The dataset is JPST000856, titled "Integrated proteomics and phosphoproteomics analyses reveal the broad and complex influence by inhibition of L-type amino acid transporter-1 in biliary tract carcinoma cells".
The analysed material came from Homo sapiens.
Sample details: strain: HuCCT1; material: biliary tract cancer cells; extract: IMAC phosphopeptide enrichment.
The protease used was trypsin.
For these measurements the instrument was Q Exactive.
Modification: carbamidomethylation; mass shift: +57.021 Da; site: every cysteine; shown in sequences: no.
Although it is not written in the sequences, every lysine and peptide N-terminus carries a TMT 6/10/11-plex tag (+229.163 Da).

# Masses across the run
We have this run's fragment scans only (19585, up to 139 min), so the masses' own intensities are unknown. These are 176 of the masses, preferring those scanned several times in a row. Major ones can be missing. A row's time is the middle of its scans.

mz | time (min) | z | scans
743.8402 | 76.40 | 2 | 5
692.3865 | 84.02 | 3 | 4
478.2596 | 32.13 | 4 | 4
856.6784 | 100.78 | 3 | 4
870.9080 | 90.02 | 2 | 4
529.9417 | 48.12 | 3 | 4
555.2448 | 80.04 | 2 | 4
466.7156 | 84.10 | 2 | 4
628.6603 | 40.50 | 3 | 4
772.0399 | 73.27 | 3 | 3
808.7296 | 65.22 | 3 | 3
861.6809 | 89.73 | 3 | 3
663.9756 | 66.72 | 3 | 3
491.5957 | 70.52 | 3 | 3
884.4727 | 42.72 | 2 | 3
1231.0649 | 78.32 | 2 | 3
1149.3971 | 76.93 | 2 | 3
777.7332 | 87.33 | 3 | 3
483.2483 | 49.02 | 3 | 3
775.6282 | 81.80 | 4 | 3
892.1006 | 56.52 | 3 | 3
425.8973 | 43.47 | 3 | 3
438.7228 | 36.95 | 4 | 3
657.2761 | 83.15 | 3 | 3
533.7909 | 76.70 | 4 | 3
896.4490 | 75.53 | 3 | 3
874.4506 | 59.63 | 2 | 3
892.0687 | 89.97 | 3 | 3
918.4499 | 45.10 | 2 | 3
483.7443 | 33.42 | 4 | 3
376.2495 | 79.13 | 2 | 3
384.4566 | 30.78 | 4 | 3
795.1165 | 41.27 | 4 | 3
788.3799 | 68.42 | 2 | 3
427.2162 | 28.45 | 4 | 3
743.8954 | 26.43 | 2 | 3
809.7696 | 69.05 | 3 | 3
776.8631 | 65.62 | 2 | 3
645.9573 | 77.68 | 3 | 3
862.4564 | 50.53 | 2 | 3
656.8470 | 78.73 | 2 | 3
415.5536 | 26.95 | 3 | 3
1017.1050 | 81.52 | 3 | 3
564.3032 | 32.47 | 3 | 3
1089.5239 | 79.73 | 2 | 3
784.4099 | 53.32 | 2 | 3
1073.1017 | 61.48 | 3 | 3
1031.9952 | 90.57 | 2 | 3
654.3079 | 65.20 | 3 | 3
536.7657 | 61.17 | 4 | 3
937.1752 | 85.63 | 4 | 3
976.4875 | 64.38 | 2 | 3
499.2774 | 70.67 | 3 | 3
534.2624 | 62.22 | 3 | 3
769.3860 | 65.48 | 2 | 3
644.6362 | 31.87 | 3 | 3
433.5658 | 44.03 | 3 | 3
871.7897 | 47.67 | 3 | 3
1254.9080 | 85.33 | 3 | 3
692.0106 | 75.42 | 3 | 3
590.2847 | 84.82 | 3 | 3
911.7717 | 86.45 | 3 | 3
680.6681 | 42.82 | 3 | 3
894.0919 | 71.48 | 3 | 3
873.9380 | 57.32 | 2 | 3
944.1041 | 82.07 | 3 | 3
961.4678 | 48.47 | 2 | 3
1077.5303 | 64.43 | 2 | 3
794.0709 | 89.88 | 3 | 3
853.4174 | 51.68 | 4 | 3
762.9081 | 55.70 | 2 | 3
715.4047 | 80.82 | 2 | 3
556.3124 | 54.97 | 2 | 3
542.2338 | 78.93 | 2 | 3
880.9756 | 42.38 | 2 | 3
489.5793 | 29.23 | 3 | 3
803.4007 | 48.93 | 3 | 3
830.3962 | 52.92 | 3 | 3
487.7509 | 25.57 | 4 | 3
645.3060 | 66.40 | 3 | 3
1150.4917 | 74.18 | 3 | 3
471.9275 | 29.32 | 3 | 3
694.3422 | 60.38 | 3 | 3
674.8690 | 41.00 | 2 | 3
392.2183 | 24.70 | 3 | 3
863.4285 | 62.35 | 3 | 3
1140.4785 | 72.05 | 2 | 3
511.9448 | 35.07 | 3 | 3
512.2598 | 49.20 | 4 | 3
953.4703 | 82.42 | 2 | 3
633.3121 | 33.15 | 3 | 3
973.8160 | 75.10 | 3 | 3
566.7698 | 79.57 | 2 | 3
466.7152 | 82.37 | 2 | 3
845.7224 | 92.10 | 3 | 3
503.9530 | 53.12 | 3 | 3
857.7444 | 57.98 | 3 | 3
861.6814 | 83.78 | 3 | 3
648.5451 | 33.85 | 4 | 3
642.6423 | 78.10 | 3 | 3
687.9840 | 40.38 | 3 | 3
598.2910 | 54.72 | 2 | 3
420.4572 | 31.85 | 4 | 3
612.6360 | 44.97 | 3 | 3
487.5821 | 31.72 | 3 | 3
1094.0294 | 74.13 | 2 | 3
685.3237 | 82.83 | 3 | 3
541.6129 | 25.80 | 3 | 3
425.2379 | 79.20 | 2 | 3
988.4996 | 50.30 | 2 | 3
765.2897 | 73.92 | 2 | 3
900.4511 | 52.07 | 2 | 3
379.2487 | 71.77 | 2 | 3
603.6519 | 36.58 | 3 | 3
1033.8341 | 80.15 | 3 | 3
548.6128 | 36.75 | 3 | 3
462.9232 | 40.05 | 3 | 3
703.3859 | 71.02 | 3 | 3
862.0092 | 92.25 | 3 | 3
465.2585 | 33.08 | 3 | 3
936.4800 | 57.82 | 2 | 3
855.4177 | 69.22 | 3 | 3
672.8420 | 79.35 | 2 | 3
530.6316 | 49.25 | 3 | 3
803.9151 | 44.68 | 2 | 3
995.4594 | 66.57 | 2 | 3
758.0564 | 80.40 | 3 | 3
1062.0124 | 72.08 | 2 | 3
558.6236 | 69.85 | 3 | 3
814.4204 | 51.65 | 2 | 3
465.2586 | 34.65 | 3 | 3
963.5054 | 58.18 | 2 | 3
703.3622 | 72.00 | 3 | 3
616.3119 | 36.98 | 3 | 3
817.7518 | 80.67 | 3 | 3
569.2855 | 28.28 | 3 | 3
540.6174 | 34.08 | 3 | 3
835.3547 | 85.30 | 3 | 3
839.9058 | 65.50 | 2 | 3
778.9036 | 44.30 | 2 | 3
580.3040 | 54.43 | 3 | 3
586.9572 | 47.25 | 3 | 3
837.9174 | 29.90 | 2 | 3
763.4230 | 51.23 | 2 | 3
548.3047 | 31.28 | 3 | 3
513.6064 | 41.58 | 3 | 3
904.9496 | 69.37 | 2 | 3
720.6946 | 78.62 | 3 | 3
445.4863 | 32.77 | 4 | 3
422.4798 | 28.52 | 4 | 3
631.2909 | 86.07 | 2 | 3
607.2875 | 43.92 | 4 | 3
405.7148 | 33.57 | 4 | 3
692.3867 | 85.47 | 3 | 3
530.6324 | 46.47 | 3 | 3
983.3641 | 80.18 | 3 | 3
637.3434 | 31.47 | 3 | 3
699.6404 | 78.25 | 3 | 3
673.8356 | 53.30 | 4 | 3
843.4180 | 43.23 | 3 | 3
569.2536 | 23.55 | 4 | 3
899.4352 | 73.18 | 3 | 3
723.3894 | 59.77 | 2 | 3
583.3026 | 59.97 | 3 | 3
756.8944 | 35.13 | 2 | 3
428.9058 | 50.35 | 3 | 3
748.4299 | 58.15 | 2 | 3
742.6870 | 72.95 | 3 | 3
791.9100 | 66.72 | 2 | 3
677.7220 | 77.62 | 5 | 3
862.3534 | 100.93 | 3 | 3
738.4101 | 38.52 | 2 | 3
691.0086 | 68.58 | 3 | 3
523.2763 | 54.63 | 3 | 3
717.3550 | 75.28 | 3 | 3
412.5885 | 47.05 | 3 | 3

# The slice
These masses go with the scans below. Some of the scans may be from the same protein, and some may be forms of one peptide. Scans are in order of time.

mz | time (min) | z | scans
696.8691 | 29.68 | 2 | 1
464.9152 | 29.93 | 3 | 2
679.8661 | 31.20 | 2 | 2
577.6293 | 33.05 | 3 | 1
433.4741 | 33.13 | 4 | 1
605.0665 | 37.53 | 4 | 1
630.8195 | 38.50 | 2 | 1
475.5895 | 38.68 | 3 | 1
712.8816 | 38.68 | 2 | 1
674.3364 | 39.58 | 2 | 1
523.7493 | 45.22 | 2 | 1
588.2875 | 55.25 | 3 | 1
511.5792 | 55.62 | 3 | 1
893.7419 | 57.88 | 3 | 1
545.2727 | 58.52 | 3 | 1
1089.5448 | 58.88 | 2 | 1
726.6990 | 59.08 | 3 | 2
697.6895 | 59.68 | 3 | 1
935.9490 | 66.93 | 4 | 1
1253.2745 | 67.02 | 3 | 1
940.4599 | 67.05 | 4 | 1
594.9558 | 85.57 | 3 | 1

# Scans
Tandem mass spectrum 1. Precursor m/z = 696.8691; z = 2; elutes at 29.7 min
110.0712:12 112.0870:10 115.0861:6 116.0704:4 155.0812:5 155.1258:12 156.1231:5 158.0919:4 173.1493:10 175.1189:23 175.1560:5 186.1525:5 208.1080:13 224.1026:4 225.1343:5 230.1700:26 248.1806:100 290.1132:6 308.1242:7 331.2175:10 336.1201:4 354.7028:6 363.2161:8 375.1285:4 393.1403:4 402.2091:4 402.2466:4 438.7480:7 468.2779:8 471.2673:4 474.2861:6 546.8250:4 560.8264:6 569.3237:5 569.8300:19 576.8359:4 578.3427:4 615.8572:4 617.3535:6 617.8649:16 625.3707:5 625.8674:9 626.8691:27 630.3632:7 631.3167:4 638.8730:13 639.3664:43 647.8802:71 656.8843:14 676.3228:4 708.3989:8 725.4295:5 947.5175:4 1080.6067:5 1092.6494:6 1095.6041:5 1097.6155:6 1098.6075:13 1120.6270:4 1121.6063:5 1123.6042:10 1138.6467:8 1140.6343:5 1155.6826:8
Match: THTRVS(ph)VQR
Certainty: 0.99
Fragment annotation:
imm. H	110.0712
imm. R-17	112.0870
y1-17	158.0919
y1	175.1189
intact tag	230.1700
b1	331.2175
b4-17^2	354.7028
b4^2	363.2161
y3	402.2466
b2	468.2779
y4-98	471.2673
b8-98^2	560.8264
b3	569.3237
precursor-98^2	647.8802
b4-17	708.3989
b4	725.4295

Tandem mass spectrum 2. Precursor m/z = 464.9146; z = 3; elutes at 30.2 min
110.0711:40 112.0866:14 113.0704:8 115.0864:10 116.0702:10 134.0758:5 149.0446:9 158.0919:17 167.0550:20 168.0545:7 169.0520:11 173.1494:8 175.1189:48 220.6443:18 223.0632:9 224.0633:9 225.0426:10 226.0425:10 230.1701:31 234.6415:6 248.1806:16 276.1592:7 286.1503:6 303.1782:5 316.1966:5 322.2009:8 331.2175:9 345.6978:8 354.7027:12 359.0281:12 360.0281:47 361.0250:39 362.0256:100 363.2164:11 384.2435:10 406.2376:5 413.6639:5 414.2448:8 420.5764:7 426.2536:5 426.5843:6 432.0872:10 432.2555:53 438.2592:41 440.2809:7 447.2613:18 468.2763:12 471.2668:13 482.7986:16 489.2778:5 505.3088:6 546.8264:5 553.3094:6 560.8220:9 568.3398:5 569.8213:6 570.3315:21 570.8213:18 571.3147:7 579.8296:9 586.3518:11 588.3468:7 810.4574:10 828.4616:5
Same neutral mass as scan 1, in a different charge state. Recurring here: scan 1's b1, b2, b4^2 and y1.
Match: THTRVS(ph)VQR
Certainty: 0.50
Other contenders: THT(ph)RVSVQR, 0.45
These differ only in where the modification sits.
Fragment annotation, assuming the first:
imm. H	110.0711
imm. R-17	112.0866
y1-17	158.0919
y1	175.1189
intact tag	230.1701
b2^2	234.6415
b3-18^2	276.1592
y2-17	286.1503
y2	303.1782
b1	331.2175
b4-17^2	354.7027
b4^2	363.2164
y7-98^2	414.2448
precursor-98^3	432.2555
a2	440.2809
b6-98^2	447.2613
b2	468.2763
y4-98	471.2668
b8-98^2	560.8220
y5-98	570.3315

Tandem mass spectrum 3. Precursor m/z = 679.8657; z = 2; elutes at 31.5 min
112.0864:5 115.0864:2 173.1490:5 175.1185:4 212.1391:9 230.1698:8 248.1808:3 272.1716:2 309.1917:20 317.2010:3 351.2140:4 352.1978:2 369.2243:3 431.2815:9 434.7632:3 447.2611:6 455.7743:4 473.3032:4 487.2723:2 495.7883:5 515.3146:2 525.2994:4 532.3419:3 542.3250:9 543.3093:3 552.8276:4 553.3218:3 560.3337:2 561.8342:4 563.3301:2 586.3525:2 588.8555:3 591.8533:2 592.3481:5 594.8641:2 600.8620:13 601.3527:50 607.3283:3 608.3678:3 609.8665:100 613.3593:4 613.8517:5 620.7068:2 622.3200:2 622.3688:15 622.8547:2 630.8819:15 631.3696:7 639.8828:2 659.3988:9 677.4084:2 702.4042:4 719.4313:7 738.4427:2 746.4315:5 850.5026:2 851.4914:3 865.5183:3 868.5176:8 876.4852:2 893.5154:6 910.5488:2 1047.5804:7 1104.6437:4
Match: SS(ph)RPPRPPR
Certainty: 0.80
Other contenders: S(ph)SRPPRPPR, 0.05
These differ only in where the modification sits.
Fragment annotation, assuming the first:
imm. R-17	112.0864
y1	175.1185
intact tag	230.1698
y2	272.1716
b1	317.2010
y3-18	351.2140
y3-17	352.1978
y3	369.2243
b3-98	542.3250
precursor-98^2	630.8819
y6-17	702.4042
y6	719.4313

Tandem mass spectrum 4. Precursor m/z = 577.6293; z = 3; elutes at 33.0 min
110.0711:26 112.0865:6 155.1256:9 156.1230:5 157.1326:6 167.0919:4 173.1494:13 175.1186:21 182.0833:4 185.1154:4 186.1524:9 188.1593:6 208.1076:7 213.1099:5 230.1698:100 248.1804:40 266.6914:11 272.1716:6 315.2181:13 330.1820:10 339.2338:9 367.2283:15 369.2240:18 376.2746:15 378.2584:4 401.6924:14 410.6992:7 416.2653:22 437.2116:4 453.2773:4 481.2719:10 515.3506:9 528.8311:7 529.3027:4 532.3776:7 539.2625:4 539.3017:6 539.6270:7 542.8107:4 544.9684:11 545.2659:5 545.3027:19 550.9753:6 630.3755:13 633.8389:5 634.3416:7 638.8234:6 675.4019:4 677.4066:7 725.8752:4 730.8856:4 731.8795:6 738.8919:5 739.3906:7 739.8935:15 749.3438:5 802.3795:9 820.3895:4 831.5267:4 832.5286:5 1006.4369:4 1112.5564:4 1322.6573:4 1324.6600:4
Match: HNS(ph)HDALDRK
Certainty: 0.99
Fragment annotation:
imm. H	110.0711
imm. R-17	112.0865
intact tag	230.1698
y2^2	266.6914
a1	339.2338
b1	367.2283
y1	376.2746
b5-98^2	401.6924
y5^2	416.2653
b6-98^2	437.2116
a2	453.2773
b2	481.2719
y2-17	515.3506
y2	532.3776
precursor-98^3	544.9684
precursor-98^3 isotope	545.3027
y3-17	630.3755
y9-98^2	633.8389
y9-98^2 isotope	634.3416
b5-98	802.3795
y5	831.5267

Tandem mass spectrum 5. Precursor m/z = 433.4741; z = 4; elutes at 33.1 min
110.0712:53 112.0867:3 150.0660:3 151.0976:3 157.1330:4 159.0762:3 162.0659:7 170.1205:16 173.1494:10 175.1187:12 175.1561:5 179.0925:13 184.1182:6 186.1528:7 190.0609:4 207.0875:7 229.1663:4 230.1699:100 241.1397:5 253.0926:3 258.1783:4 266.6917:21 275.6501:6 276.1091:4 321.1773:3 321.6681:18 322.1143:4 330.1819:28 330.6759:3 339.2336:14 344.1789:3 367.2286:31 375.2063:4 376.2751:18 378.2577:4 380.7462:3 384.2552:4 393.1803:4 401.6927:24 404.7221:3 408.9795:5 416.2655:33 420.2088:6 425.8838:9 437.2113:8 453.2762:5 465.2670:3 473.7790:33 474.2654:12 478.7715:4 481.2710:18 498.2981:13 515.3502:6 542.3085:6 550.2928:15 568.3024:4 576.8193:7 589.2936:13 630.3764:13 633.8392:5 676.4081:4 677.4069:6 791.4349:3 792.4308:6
The same neutral mass as scan 4, in a different charge state and at about the same time. Shared peaks include scan 4's b1, b2, y1, y2^2 and y5^2.
Match: HNS(ph)HDALDRK
Certainty: 0.99
Fragment annotation:
imm. H	110.0712
imm. R-17	112.0867
b1^2	184.1182
intact tag	230.1699
b2^2	241.1397
int HD	253.0926
y2-17^2	258.1783
y2^2	266.6917
b3-98^2	275.6501
a1	339.2336
b4-98^2	344.1789
b1	367.2286
y1	376.2751
y4^2	380.7462
b5-98^2	401.6927
precursor-98^4	408.9795
y5^2	416.2655
b6-98^2	437.2113
a2	453.2762
y6-17^2	465.2670
y6^2	473.7790
b2	481.2710
y2-17	515.3502
y7^2	542.3085
b3-98	550.2928
y8-98^2	576.8193
y3-17	630.3764
y9-98^2	633.8392

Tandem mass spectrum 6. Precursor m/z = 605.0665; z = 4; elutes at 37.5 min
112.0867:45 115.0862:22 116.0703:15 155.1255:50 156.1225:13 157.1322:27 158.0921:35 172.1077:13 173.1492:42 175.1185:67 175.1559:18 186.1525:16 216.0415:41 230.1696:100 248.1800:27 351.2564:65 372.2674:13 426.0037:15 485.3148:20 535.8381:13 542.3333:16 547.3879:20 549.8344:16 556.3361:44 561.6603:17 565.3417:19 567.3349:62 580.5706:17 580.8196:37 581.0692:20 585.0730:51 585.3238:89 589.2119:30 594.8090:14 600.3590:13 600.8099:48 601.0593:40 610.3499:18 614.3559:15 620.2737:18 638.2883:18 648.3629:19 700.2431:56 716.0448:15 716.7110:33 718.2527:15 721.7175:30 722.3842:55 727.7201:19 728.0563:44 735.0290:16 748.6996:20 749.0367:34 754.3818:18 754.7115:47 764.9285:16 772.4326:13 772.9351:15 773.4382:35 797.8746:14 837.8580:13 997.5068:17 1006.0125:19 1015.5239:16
Match: KRPEEEKDENY(ph)GR
Certainty: 0.99
Fragment annotation:
imm. R-17	112.0867
y1-17	158.0921
y1	175.1185
imm. Y(ph)	216.0415
intact tag	230.1696
b2^2	372.2674
b4^2	485.3148
b5^2	549.8344
b8^3	567.3349
precursor-98^4	580.5706
precursor-98^4 isotope	580.8196
precursor-98^4 2nd isotope	581.0692
y4	589.2119
precursor-17^4	600.8099
precursor-17^4 isotope	601.0593
b9^3	610.3499
b6^2	614.3559
b10^3	648.3629
y5-18	700.2431
y5	718.2527
y11^2	837.8580

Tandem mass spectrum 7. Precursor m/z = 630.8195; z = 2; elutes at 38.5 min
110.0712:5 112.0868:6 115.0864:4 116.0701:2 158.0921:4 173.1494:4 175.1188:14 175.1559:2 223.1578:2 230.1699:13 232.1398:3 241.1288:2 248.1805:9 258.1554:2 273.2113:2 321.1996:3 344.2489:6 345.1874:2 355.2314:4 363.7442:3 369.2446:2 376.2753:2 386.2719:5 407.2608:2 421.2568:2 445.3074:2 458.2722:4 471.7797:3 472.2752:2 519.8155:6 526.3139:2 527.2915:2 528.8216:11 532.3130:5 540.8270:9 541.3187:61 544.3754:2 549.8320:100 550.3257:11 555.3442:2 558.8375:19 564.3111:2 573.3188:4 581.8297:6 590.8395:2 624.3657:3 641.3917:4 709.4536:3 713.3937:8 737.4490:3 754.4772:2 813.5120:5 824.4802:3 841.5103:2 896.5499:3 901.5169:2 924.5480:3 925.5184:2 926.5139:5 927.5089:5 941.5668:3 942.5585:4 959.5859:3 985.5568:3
Match: RSVS(ph)LSM(ox)R
Certainty: 0.75
Other contenders: RS(ph)VSLSM(ox)R, 0.10
These differ only in where the modification sits.
Fragment annotation, assuming the first:
imm. R-17	112.0868
y1-17	158.0921
y1	175.1188
intact tag	230.1699
y2-64	258.1554
b4-98^2	321.1996
y3-64	345.1874
b1	386.2719
b6-98^2	421.2568
a2	445.3074
y4-64	458.2722
a3	544.3754
b3-17	555.3442
precursor-98^2	581.8297
b4-98	641.3917
b5-98	754.4772
b6-98	841.5103

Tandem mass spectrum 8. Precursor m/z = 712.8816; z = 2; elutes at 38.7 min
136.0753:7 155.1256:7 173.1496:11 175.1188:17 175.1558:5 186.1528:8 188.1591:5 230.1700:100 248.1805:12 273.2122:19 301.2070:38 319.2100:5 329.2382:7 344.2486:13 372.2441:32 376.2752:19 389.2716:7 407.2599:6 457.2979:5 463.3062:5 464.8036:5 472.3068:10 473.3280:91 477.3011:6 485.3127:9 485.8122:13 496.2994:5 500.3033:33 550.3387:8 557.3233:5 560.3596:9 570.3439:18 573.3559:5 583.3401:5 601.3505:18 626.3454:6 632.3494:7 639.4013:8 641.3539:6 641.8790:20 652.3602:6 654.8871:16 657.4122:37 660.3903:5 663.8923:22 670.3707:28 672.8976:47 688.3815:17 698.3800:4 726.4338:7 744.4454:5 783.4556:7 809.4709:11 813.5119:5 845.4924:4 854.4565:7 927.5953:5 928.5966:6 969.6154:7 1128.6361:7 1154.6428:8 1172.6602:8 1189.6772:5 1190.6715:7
Match: AAQTS(ph)PSPK
Certainty: 0.95
Fragment annotation:
intact tag	230.1700
a1	273.2122
b1	301.2070
a2	344.2486
b2	372.2441
y1	376.2752
a3	472.3068
y2	473.3280
b3	500.3033
y3	560.3596
a4	573.3559
b4-18	583.3401
b4	601.3505
y4-18	639.4013
y4	657.4122
precursor-98^2	663.8923
b5-98	670.3707
y5-98	726.4338
b7-98	854.4565

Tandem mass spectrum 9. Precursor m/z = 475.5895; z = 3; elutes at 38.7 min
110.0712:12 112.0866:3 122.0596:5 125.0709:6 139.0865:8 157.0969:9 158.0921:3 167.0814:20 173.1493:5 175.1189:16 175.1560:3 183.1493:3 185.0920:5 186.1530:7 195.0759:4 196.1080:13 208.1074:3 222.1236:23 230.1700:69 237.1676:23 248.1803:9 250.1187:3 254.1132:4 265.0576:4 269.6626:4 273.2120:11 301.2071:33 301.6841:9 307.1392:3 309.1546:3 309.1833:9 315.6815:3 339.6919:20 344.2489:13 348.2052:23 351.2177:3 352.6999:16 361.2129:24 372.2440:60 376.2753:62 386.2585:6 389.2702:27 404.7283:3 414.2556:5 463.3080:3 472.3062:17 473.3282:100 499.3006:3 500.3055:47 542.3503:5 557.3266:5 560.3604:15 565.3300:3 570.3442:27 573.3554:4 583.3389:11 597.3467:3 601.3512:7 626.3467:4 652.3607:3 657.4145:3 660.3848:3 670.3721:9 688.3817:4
The same neutral mass as scan 8, at another charge and at about the same time. The peaks in common include that scan's b1, b2, b3, b4, y1, y2, y3 and y4.
Match: AAQTS(ph)PSPK
Certainty: 0.95
Fragment annotation:
int PS-28	157.0969
int PS-18	167.0814
int PS	185.0920
intact tag	230.1700
y2^2	237.1676
int S(ph)P	265.0576
a1	273.2120
b1	301.2071
a2	344.2489
b2	372.2440
y1	376.2753
a3	472.3062
y2	473.3282
b3	500.3055
y3-18	542.3503
y3	560.3604
a4	573.3554
b4-18	583.3389
b4	601.3512
y4	657.4145
b5-98	670.3721

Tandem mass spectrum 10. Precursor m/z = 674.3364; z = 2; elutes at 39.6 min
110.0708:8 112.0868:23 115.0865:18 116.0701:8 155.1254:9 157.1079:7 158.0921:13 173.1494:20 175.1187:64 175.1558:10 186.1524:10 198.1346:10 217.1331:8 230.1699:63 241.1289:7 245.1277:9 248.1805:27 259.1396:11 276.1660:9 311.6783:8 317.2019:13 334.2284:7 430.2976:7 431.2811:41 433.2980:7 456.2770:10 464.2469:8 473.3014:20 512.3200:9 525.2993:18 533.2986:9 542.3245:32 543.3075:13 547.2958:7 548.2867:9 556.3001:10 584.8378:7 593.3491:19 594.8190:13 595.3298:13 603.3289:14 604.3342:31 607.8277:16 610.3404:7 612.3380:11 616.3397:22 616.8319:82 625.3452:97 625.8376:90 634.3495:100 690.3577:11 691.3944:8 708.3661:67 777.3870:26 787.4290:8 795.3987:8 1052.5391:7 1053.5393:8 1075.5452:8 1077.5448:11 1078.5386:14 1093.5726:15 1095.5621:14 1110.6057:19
Match: SRS(ph)PFSTTR
Certainty: 0.95
Fragment annotation:
imm. R-17	112.0868
y1-18	157.1079
y1-17	158.0921
y1	175.1187
intact tag	230.1699
y2-17	259.1396
y2	276.1660
b1	317.2019
b2-17	456.2770
y4	464.2469
b2	473.3014
b3-98	542.3245
precursor-98^2	625.3452
y6-18	690.3577
y6	708.3661
y7-98	777.3870

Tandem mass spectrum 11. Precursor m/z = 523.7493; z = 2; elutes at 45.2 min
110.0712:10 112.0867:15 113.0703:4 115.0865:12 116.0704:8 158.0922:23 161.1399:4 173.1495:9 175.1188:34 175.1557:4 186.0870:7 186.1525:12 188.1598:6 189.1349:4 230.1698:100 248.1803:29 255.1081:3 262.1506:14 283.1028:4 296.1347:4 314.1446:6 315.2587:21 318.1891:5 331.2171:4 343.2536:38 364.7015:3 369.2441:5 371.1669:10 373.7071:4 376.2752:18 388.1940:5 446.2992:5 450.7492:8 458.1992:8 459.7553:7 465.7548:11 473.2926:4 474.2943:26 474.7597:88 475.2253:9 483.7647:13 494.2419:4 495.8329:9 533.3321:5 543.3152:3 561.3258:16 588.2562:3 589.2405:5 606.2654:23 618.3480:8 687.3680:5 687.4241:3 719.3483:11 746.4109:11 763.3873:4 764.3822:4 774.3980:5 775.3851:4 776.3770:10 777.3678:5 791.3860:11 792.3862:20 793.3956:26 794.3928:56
Match: LMSGS(ph)SR
Certainty: 0.95
Other contenders: LMSGSS(ph)R, 0.05
These differ only in where the modification sits.
Fragment annotation, assuming the first:
imm. R-17	112.0867
y1-17	158.0922
y1	175.1188
intact tag	230.1698
y2	262.1506
a1	315.2587
b1	343.2536
y4-98	388.1940
a2	446.2992
b2	474.2943
precursor-98^2	474.7597
y5-98	475.2253
a3	533.3321
b3-18	543.3152
b3	561.3258
y6-98	606.2654
b4	618.3480
b5-98	687.3680
b6-98	774.3980

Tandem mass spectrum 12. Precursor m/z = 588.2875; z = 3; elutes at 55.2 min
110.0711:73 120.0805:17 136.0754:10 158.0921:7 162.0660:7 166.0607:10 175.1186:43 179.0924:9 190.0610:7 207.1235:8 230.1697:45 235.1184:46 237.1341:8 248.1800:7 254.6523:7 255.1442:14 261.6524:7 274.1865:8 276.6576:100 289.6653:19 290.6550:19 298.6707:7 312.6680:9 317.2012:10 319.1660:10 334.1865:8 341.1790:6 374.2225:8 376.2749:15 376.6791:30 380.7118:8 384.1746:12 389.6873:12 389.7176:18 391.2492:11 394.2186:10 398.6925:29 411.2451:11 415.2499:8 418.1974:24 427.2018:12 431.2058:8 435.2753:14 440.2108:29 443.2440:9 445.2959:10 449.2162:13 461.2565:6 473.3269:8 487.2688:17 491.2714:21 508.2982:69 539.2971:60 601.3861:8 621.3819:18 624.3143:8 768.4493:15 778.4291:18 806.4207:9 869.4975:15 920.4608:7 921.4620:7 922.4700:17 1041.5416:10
Match: STS(ph)HGDTFLPHVR
Certainty: 0.75
Other contenders: ST(ph)SHGDTFLPHVR, 0.20
These differ only in where the modification sits.
Fragment annotation, assuming the first:
imm. H	110.0711
imm. F	120.0805
y1-17	158.0921
y1	175.1186
intact tag	230.1697
y4^2	254.6523
y2	274.1865
b4-98^2	312.6680
b1	317.2012
int PHV	334.1865
b5-98^2	341.1790
y3-17	394.2186
b6-98^2	398.6925
y3	411.2451
b7-98^2	449.2162
b3-98	487.2688
y4-17	491.2714
y4	508.2982
y5	621.3819
y11-98^2	624.3143
y6	768.4493
y7	869.4975
y9	1041.5416

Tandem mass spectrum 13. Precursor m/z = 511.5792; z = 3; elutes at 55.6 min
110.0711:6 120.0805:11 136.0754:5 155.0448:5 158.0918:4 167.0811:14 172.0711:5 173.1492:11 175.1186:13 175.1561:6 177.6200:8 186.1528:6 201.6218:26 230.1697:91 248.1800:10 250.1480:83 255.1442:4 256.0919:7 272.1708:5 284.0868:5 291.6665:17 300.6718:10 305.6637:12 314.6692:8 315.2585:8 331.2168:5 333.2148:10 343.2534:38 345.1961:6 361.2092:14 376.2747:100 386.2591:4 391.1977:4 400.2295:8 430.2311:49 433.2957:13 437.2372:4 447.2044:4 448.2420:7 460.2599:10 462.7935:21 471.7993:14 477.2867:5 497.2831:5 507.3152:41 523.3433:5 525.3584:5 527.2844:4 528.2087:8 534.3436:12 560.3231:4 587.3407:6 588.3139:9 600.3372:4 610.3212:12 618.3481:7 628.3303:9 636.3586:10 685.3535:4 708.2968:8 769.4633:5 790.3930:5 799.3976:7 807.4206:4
Match: MS(ph)PTGNEMK
Certainty: 0.99
Fragment annotation:
intact tag	230.1697
a1	333.2148
b1	361.2092
y1	376.2747
b2-98	430.2311
y2	507.3152
b3-98	527.2844
b2	528.2087
y3-18	618.3481
b4-98	628.3303
y3	636.3586
b5-98	685.3535
b4-18	708.2968
y5-17	790.3930
b6-98	799.3976
y5	807.4206

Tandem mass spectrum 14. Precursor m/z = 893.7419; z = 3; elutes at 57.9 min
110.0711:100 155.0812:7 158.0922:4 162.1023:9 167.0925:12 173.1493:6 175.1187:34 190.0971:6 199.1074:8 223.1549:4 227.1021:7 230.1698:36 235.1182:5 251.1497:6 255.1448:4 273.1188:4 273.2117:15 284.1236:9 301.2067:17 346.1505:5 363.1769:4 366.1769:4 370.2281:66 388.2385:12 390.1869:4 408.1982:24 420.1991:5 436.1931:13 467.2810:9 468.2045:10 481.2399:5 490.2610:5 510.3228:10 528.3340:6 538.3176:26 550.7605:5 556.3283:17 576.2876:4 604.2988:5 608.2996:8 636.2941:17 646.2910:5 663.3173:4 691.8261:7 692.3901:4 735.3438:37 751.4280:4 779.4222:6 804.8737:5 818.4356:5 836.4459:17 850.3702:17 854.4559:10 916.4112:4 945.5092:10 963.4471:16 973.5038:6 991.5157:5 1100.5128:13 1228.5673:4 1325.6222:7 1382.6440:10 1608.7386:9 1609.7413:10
Match: AS(ph)PAPGSGHPEGPGAHLDMNSLDR
Certainty: 0.99
Fragment annotation:
imm. H	110.0711
int PG	155.0812
y1-17	158.0922
y1	175.1187
int PE-28	199.1074
int HL-28	223.1549
int PE	227.1021
intact tag	230.1698
int HP	235.1182
int HL	251.1497
y2-17	273.1188
a1	273.2117
int PEG	284.1236
b1	301.2067
int PGAH	363.1769
int HLD	366.1769
b2-98	370.2281
int PGSGH	436.1931
b3-98	467.2810
b2	468.2045
y4	490.2610
b4-98	538.3176
y9^2	550.7605
y5	604.2988
a4	608.2996
b4	636.2941
y12^2	663.3173
y13^2	691.8261
b6-98	692.3901
y6	735.3438
b7-98	779.4222
y15^2	804.8737
b8-98	836.4459
y7	850.3702
b8-18	916.4112
y8	963.4471
b9-98	973.5038
y9	1100.5128
y11	1228.5673
y12	1325.6222
y13	1382.6440
y15	1608.7386
y15 isotope	1609.7413

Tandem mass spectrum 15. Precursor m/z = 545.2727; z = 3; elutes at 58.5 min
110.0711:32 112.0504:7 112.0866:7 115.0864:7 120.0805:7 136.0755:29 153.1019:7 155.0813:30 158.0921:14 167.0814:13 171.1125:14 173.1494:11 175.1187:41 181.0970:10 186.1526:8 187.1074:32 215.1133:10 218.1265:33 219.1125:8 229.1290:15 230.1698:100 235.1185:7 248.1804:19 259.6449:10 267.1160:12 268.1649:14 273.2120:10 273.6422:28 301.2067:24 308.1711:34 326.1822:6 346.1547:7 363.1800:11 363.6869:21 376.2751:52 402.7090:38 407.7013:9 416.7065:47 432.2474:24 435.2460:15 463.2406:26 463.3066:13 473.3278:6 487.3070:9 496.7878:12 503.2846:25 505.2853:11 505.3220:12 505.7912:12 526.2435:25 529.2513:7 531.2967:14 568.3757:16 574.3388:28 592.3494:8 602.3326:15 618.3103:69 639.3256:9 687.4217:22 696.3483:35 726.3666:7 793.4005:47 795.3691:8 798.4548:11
Match: GDPGPMGLPGYMGR
Certainty: 0.45
Other contenders: GDPGPMGPLGYMGR, 0.10
Two adjacent residues could be the other way round.
Fragment annotation, assuming the first:
imm. R-17	112.0866
imm. Y	136.0755
y1-17	158.0921
y1	175.1187
y2-17	215.1133
intact tag	230.1698
y3-17	346.1547
y3	363.1800
y4	526.2435
y7	793.4005

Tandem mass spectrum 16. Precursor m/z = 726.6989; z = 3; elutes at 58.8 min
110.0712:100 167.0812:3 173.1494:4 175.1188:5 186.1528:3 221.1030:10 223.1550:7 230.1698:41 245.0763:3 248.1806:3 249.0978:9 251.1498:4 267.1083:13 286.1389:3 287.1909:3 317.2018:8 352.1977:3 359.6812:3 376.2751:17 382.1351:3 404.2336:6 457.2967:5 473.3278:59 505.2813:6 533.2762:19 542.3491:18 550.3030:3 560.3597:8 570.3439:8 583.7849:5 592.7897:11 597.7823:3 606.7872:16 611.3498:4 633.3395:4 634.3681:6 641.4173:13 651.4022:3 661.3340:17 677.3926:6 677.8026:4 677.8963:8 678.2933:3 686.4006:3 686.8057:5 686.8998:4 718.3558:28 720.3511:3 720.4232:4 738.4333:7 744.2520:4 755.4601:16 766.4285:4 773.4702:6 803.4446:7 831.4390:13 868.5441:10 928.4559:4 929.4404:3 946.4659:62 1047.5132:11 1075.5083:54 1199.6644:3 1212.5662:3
Match: SSEQGLDEHINVS(ph)PK
Certainty: 0.99
Fragment annotation:
imm. H	110.0712
int HI-28	223.1550
intact tag	230.1698
int DE	245.0763
int EH-18	249.0978
int HI	251.1498
int EH	267.1083
int GLD	286.1389
b1	317.2018
y1	376.2751
int DEH	382.1351
b2	404.2336
y2	473.3278
a3	505.2813
b3	533.2762
y3-98	542.3491
b9-18^2	597.7823
b9^2	606.7872
a4	633.3395
y4-98	641.4173
b4	661.3340
b5	718.3558
b11^2	720.3511
y5-98	755.4601
a6	803.4446
b6	831.4390
y6-98	868.5441
b7-18	928.4559
b7-17	929.4404
b7	946.4659
a8	1047.5132
b8	1075.5083
b9	1212.5662

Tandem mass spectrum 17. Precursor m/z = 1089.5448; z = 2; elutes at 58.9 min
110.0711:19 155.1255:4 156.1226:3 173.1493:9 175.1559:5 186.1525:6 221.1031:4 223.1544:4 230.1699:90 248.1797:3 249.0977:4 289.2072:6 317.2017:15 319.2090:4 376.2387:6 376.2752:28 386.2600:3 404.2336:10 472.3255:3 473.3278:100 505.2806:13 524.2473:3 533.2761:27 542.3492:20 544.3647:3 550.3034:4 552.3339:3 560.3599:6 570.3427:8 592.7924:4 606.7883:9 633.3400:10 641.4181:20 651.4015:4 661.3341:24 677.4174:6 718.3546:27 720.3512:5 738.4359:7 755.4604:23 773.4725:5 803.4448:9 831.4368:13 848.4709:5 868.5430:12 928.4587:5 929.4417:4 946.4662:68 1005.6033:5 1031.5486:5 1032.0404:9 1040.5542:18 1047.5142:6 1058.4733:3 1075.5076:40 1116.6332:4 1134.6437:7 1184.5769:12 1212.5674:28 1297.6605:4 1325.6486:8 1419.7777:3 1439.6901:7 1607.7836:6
The same neutral mass as scan 16, in a different charge state and at about the same time. Recurring here: that scan's b6, b7, b8, b9, b9^2, b11^2, y1 and y2.
Match: SSEQGLDEHINVS(ph)PK
Certainty: 0.99
Fragment annotation:
imm. H	110.0711
intact tag	230.1699
a1	289.2072
b1	317.2017
a2	376.2387
y1	376.2752
b2	404.2336
y2	473.3278
a3	505.2806
b3	533.2761
y3-98	542.3492
b9^2	606.7883
a4	633.3400
y4-98	641.4181
b4	661.3341
b5	718.3546
b11^2	720.3512
y5-98	755.4604
a6	803.4448
b6	831.4368
y6-98	868.5430
b7-18	928.4587
b7-17	929.4417
b7	946.4662
y7-98	1005.6033
precursor-98^2	1040.5542
a8	1047.5142
b8-17	1058.4733
b8	1075.5076
y8-98	1134.6437
a9	1184.5769
b9	1212.5674
a10	1297.6605
b10	1325.6486
y11-98	1419.7777
b11	1439.6901
b13-98	1607.7836

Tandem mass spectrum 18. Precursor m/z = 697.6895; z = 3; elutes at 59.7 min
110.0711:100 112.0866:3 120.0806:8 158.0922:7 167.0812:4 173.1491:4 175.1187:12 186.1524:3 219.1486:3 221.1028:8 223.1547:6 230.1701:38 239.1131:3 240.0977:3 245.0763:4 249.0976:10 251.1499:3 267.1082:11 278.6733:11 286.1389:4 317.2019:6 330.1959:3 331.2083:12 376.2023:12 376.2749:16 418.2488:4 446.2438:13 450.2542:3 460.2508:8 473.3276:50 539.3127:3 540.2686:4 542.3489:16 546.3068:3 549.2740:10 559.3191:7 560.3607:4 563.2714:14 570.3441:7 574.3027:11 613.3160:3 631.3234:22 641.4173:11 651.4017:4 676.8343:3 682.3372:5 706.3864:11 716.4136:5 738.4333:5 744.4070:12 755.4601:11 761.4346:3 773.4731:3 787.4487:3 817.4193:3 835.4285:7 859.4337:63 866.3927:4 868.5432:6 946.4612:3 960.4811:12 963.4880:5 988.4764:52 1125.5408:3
Compared with scan 16, the neutral mass is about 87.03 Da lighter. Shared peaks include scan 16's b1, y1 and y2. Shifted by that mass: that scan's b3 to 446.2438 (b2 here), b4 to 574.3027 (b3 here), b5 to 631.3234 (b4 here), b6 to 744.4070 (b5 here), b7 to 859.4337 (b6 here).
Match: SEQGLDEHINVS(ph)PK
Certainty: 0.99
Fragment annotation:
imm. H	110.0711
int HI-28	223.1547
intact tag	230.1701
int EH-28	239.1131
int DE	245.0763
int EH-18	249.0976
int HI	251.1499
int EH	267.1082
int GLD	286.1389
b1	317.2019
y1	376.2749
a2	418.2488
b2	446.2438
y2	473.3276
y3-98	542.3489
a3	546.3068
y12^3	549.2740
b8^2	563.2714
b3	574.3027
b4-18	613.3160
b4	631.3234
y4-98	641.4173
b10^2	676.8343
a5	716.4136
b5	744.4070
y5-98	755.4601
y5-18	835.4285
b6	859.4337
y6-98	868.5432
a7	960.4811
b7	988.4764
b8	1125.5408

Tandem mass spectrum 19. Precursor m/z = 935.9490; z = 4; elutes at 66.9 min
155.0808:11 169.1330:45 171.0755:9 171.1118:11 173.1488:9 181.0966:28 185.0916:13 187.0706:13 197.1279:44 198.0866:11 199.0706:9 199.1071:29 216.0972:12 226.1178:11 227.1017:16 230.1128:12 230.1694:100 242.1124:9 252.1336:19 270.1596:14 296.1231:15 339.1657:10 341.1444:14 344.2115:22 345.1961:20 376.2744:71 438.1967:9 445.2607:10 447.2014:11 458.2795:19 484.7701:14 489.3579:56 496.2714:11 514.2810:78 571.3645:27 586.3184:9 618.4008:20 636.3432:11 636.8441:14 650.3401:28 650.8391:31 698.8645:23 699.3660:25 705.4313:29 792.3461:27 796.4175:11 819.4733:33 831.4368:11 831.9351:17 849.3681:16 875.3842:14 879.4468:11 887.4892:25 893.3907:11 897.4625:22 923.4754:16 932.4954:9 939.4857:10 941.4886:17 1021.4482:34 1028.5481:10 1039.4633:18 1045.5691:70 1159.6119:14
Match: NTS(ph)PTTQPTASGAGAPVMTGAGESTNPENSELK
Certainty: 0.90
Fragment annotation:
int ASG-18	198.0866
int ASG	216.0972
int GAP	226.1178
int TGA	230.1128
intact tag	230.1694
int NPE	341.1444
b1	344.2115
y1	376.2744
b2	445.2607
y2	489.3579
b3-98	514.2810
y3	618.4008
y4	705.4313
b5-18	792.3461
y5	819.4733
b6-18	893.3907
b7-98	941.4886
b7-18	1021.4482
y7-17	1028.5481
b7	1039.4633
y7	1045.5691
y8	1159.6119

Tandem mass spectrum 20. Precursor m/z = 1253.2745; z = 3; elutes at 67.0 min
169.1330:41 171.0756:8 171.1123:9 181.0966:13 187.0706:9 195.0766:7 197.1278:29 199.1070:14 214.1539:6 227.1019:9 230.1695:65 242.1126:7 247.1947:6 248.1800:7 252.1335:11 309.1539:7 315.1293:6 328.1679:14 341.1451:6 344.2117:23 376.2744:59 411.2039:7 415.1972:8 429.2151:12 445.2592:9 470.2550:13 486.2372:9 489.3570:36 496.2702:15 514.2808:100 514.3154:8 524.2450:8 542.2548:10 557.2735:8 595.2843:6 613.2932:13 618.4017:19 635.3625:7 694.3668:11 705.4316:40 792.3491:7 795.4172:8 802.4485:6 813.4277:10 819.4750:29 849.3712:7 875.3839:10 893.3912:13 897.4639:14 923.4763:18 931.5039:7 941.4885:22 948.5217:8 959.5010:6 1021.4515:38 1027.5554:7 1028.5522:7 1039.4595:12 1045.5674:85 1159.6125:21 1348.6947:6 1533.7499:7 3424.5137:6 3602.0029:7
Match: NTS(ph)PTTQPTASGAGAPVM(ox)TGAGESTNPENSELK as its M+1 isotope
Certainty: 0.90
Fragment annotation:
int PV-28	169.1330
int PT-28	171.1123
int PT-18	181.0966
int GE	187.0706
int PV	197.1278
int PT	199.1070
int PE	227.1019
intact tag	230.1695
int GAGE	315.1293
int NPE	341.1451
b1	344.2117
y1	376.2744
int APVM(ox)	415.1972
b2	445.2592
y2	489.3570
b3-98	514.2808
y3	618.4017
y4	705.4316
b5-18	792.3491
y5-17	802.4485
b6-98	813.4277
y5	819.4750
b6-18	893.3912
b7-98	941.4885
y6	948.5217
b7-18	1021.4515
y7-18	1027.5554
y7-18 isotope	1028.5522
b7	1039.4595
y7	1045.5674
y8	1159.6125
y12	1533.7499

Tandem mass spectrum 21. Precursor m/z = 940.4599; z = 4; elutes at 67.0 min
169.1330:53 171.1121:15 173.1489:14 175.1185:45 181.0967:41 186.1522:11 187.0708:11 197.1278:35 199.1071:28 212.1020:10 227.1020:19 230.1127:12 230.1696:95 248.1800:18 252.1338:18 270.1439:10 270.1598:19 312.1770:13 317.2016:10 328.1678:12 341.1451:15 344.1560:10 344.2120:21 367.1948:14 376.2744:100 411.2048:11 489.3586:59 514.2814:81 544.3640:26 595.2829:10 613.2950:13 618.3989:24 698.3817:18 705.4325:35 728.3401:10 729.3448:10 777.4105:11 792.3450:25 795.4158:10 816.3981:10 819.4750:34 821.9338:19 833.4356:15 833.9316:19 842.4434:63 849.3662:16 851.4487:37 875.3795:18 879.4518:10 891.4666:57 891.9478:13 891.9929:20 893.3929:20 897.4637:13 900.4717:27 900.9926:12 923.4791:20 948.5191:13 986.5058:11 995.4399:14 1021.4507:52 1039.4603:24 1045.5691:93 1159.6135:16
Match: NTS(ph)PTTQPTASGAGAPVM(ox)TGAGESTNPENSELK as its M+2 isotope
Certainty: 0.75
Other contenders: NT(ph)SPTTQPTASGAGAPVM(ox)TGAGESTNPENSELK as its M+2 isotope, 0.15
These differ only in where the modification sits.
Fragment annotation, assuming the first:
int TGA-18	212.1020
int TGA	230.1127
intact tag	230.1696
int PTA-18	252.1338
int PTA	270.1439
int NPE	341.1451
b1	344.2120
y1	376.2744
y2	489.3586
b3-98	514.2814
y3	618.3989
y4	705.4325
b5-18	792.3450
y5	819.4750
b6-18	893.3929
y6	948.5191
b7-18	1021.4507
b7	1039.4603
y7	1045.5691
y8	1159.6135

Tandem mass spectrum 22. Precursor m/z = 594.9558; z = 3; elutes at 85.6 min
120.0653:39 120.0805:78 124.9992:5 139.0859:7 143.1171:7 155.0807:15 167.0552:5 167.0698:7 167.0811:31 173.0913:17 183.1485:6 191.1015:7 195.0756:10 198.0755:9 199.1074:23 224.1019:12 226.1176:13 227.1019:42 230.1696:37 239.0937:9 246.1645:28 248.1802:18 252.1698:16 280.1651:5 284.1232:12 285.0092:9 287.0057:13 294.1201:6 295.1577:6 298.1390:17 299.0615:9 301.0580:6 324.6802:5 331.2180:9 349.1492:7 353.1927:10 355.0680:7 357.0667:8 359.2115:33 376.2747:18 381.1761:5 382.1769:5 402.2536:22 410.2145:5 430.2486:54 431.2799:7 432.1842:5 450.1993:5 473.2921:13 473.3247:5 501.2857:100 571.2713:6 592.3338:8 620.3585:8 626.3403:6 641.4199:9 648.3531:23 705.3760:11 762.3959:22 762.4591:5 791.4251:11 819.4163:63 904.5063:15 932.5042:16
Match: EAAFGGGLLS(ph)PGPEAT
Certainty: 0.99
Fragment annotation:
y1	120.0653
imm. F	120.0805
int PG	155.0807
y2-18	173.0913
y2	191.1015
int PE-28	199.1074
int PE	227.1019
intact tag	230.1696
int GPE	284.1232
int PEA	298.1390
a1	331.2180
b1	359.2115
int PGPE	381.1761
a2	402.2536
b2	430.2486
a3	473.2921
b3	501.2857
y6	571.2713
a4	620.3585
b4	648.3531
b5	705.3760
b6	762.3959
a7	791.4251
b7	819.4163
a8	904.5063
b8	932.5042

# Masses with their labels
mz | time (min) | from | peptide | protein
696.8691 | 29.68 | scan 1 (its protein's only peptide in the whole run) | THTRVS(ph)VQR | RPS2 (rests on one peptide)
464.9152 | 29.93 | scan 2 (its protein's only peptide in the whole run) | THTRVS(ph)VQR (site uncertain) | RPS2 (rests on one peptide)
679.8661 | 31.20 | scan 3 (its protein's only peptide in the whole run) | SS(ph)RPPRPPR (site uncertain) | SAXO3 (rests on one peptide)
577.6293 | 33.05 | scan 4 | HNS(ph)HDALDRK | SCEL
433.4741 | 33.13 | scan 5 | HNS(ph)HDALDRK | SCEL
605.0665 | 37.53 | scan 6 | KRPEEEKDENY(ph)GR | SCEL
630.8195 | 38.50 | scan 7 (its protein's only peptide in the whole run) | RSVS(ph)LSM(ox)R (site uncertain) | BNIP3L (rests on one peptide)
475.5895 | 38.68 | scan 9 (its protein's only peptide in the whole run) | AAQTS(ph)PSPK | ATP5F1B (rests on one peptide)
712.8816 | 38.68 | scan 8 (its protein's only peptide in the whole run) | AAQTS(ph)PSPK | ATP5F1B (rests on one peptide)
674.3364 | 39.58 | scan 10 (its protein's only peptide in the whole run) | SRS(ph)PFSTTR | PJA1 (rests on one peptide)
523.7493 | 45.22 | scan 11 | LMSGS(ph)SR (site uncertain) | FRMD5
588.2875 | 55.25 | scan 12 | STS(ph)HGDTFLPHVR (site uncertain) | FRMD5
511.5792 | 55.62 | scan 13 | MS(ph)PTGNEMK | SCEL
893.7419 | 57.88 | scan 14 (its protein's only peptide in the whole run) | AS(ph)PAPGSGHPEGPGAHLDMNSLDR | TOMM70 (rests on one peptide)
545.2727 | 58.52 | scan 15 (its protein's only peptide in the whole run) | GDPGPMGLPGYMGR (only a guess) | C1QTNF6, if the peptide is right (rests on one peptide)
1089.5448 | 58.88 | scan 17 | SSEQGLDEHINVS(ph)PK | SCEL
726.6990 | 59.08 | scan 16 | SSEQGLDEHINVS(ph)PK | SCEL
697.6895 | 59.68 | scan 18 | SEQGLDEHINVS(ph)PK | SCEL
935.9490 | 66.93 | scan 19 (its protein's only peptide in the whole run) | NTS(ph)PTTQPTASGAGAPVMTGAGESTNPENSELK | GATA6 (rests on one peptide)
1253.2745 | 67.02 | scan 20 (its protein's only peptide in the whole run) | NTS(ph)PTTQPTASGAGAPVM(ox)TGAGESTNPENSELK as its M+1 isotope | GATA6 (rests on one peptide)
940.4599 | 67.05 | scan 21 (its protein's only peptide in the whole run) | NTS(ph)PTTQPTASGAGAPVM(ox)TGAGESTNPENSELK as its M+2 isotope (site uncertain) | GATA6 (rests on one peptide)
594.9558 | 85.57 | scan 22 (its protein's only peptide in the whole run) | EAAFGGGLLS(ph)PGPEAT | RELB (rests on one peptide)

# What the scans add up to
- Scans 4, 5, 6, 13, 16, 17 and 18: 5 peptides of Sciellin (SCEL, O95171). These scans cover residues 9-17, 48-60, 66-75 and 463-477 of its 688 residues.
- Scans 11 and 12: 2 peptides of FERM domain-containing protein 5 (FRMD5, Q7Z6J6). These scans cover residues 5-11 and 394-406 of its 570 residues.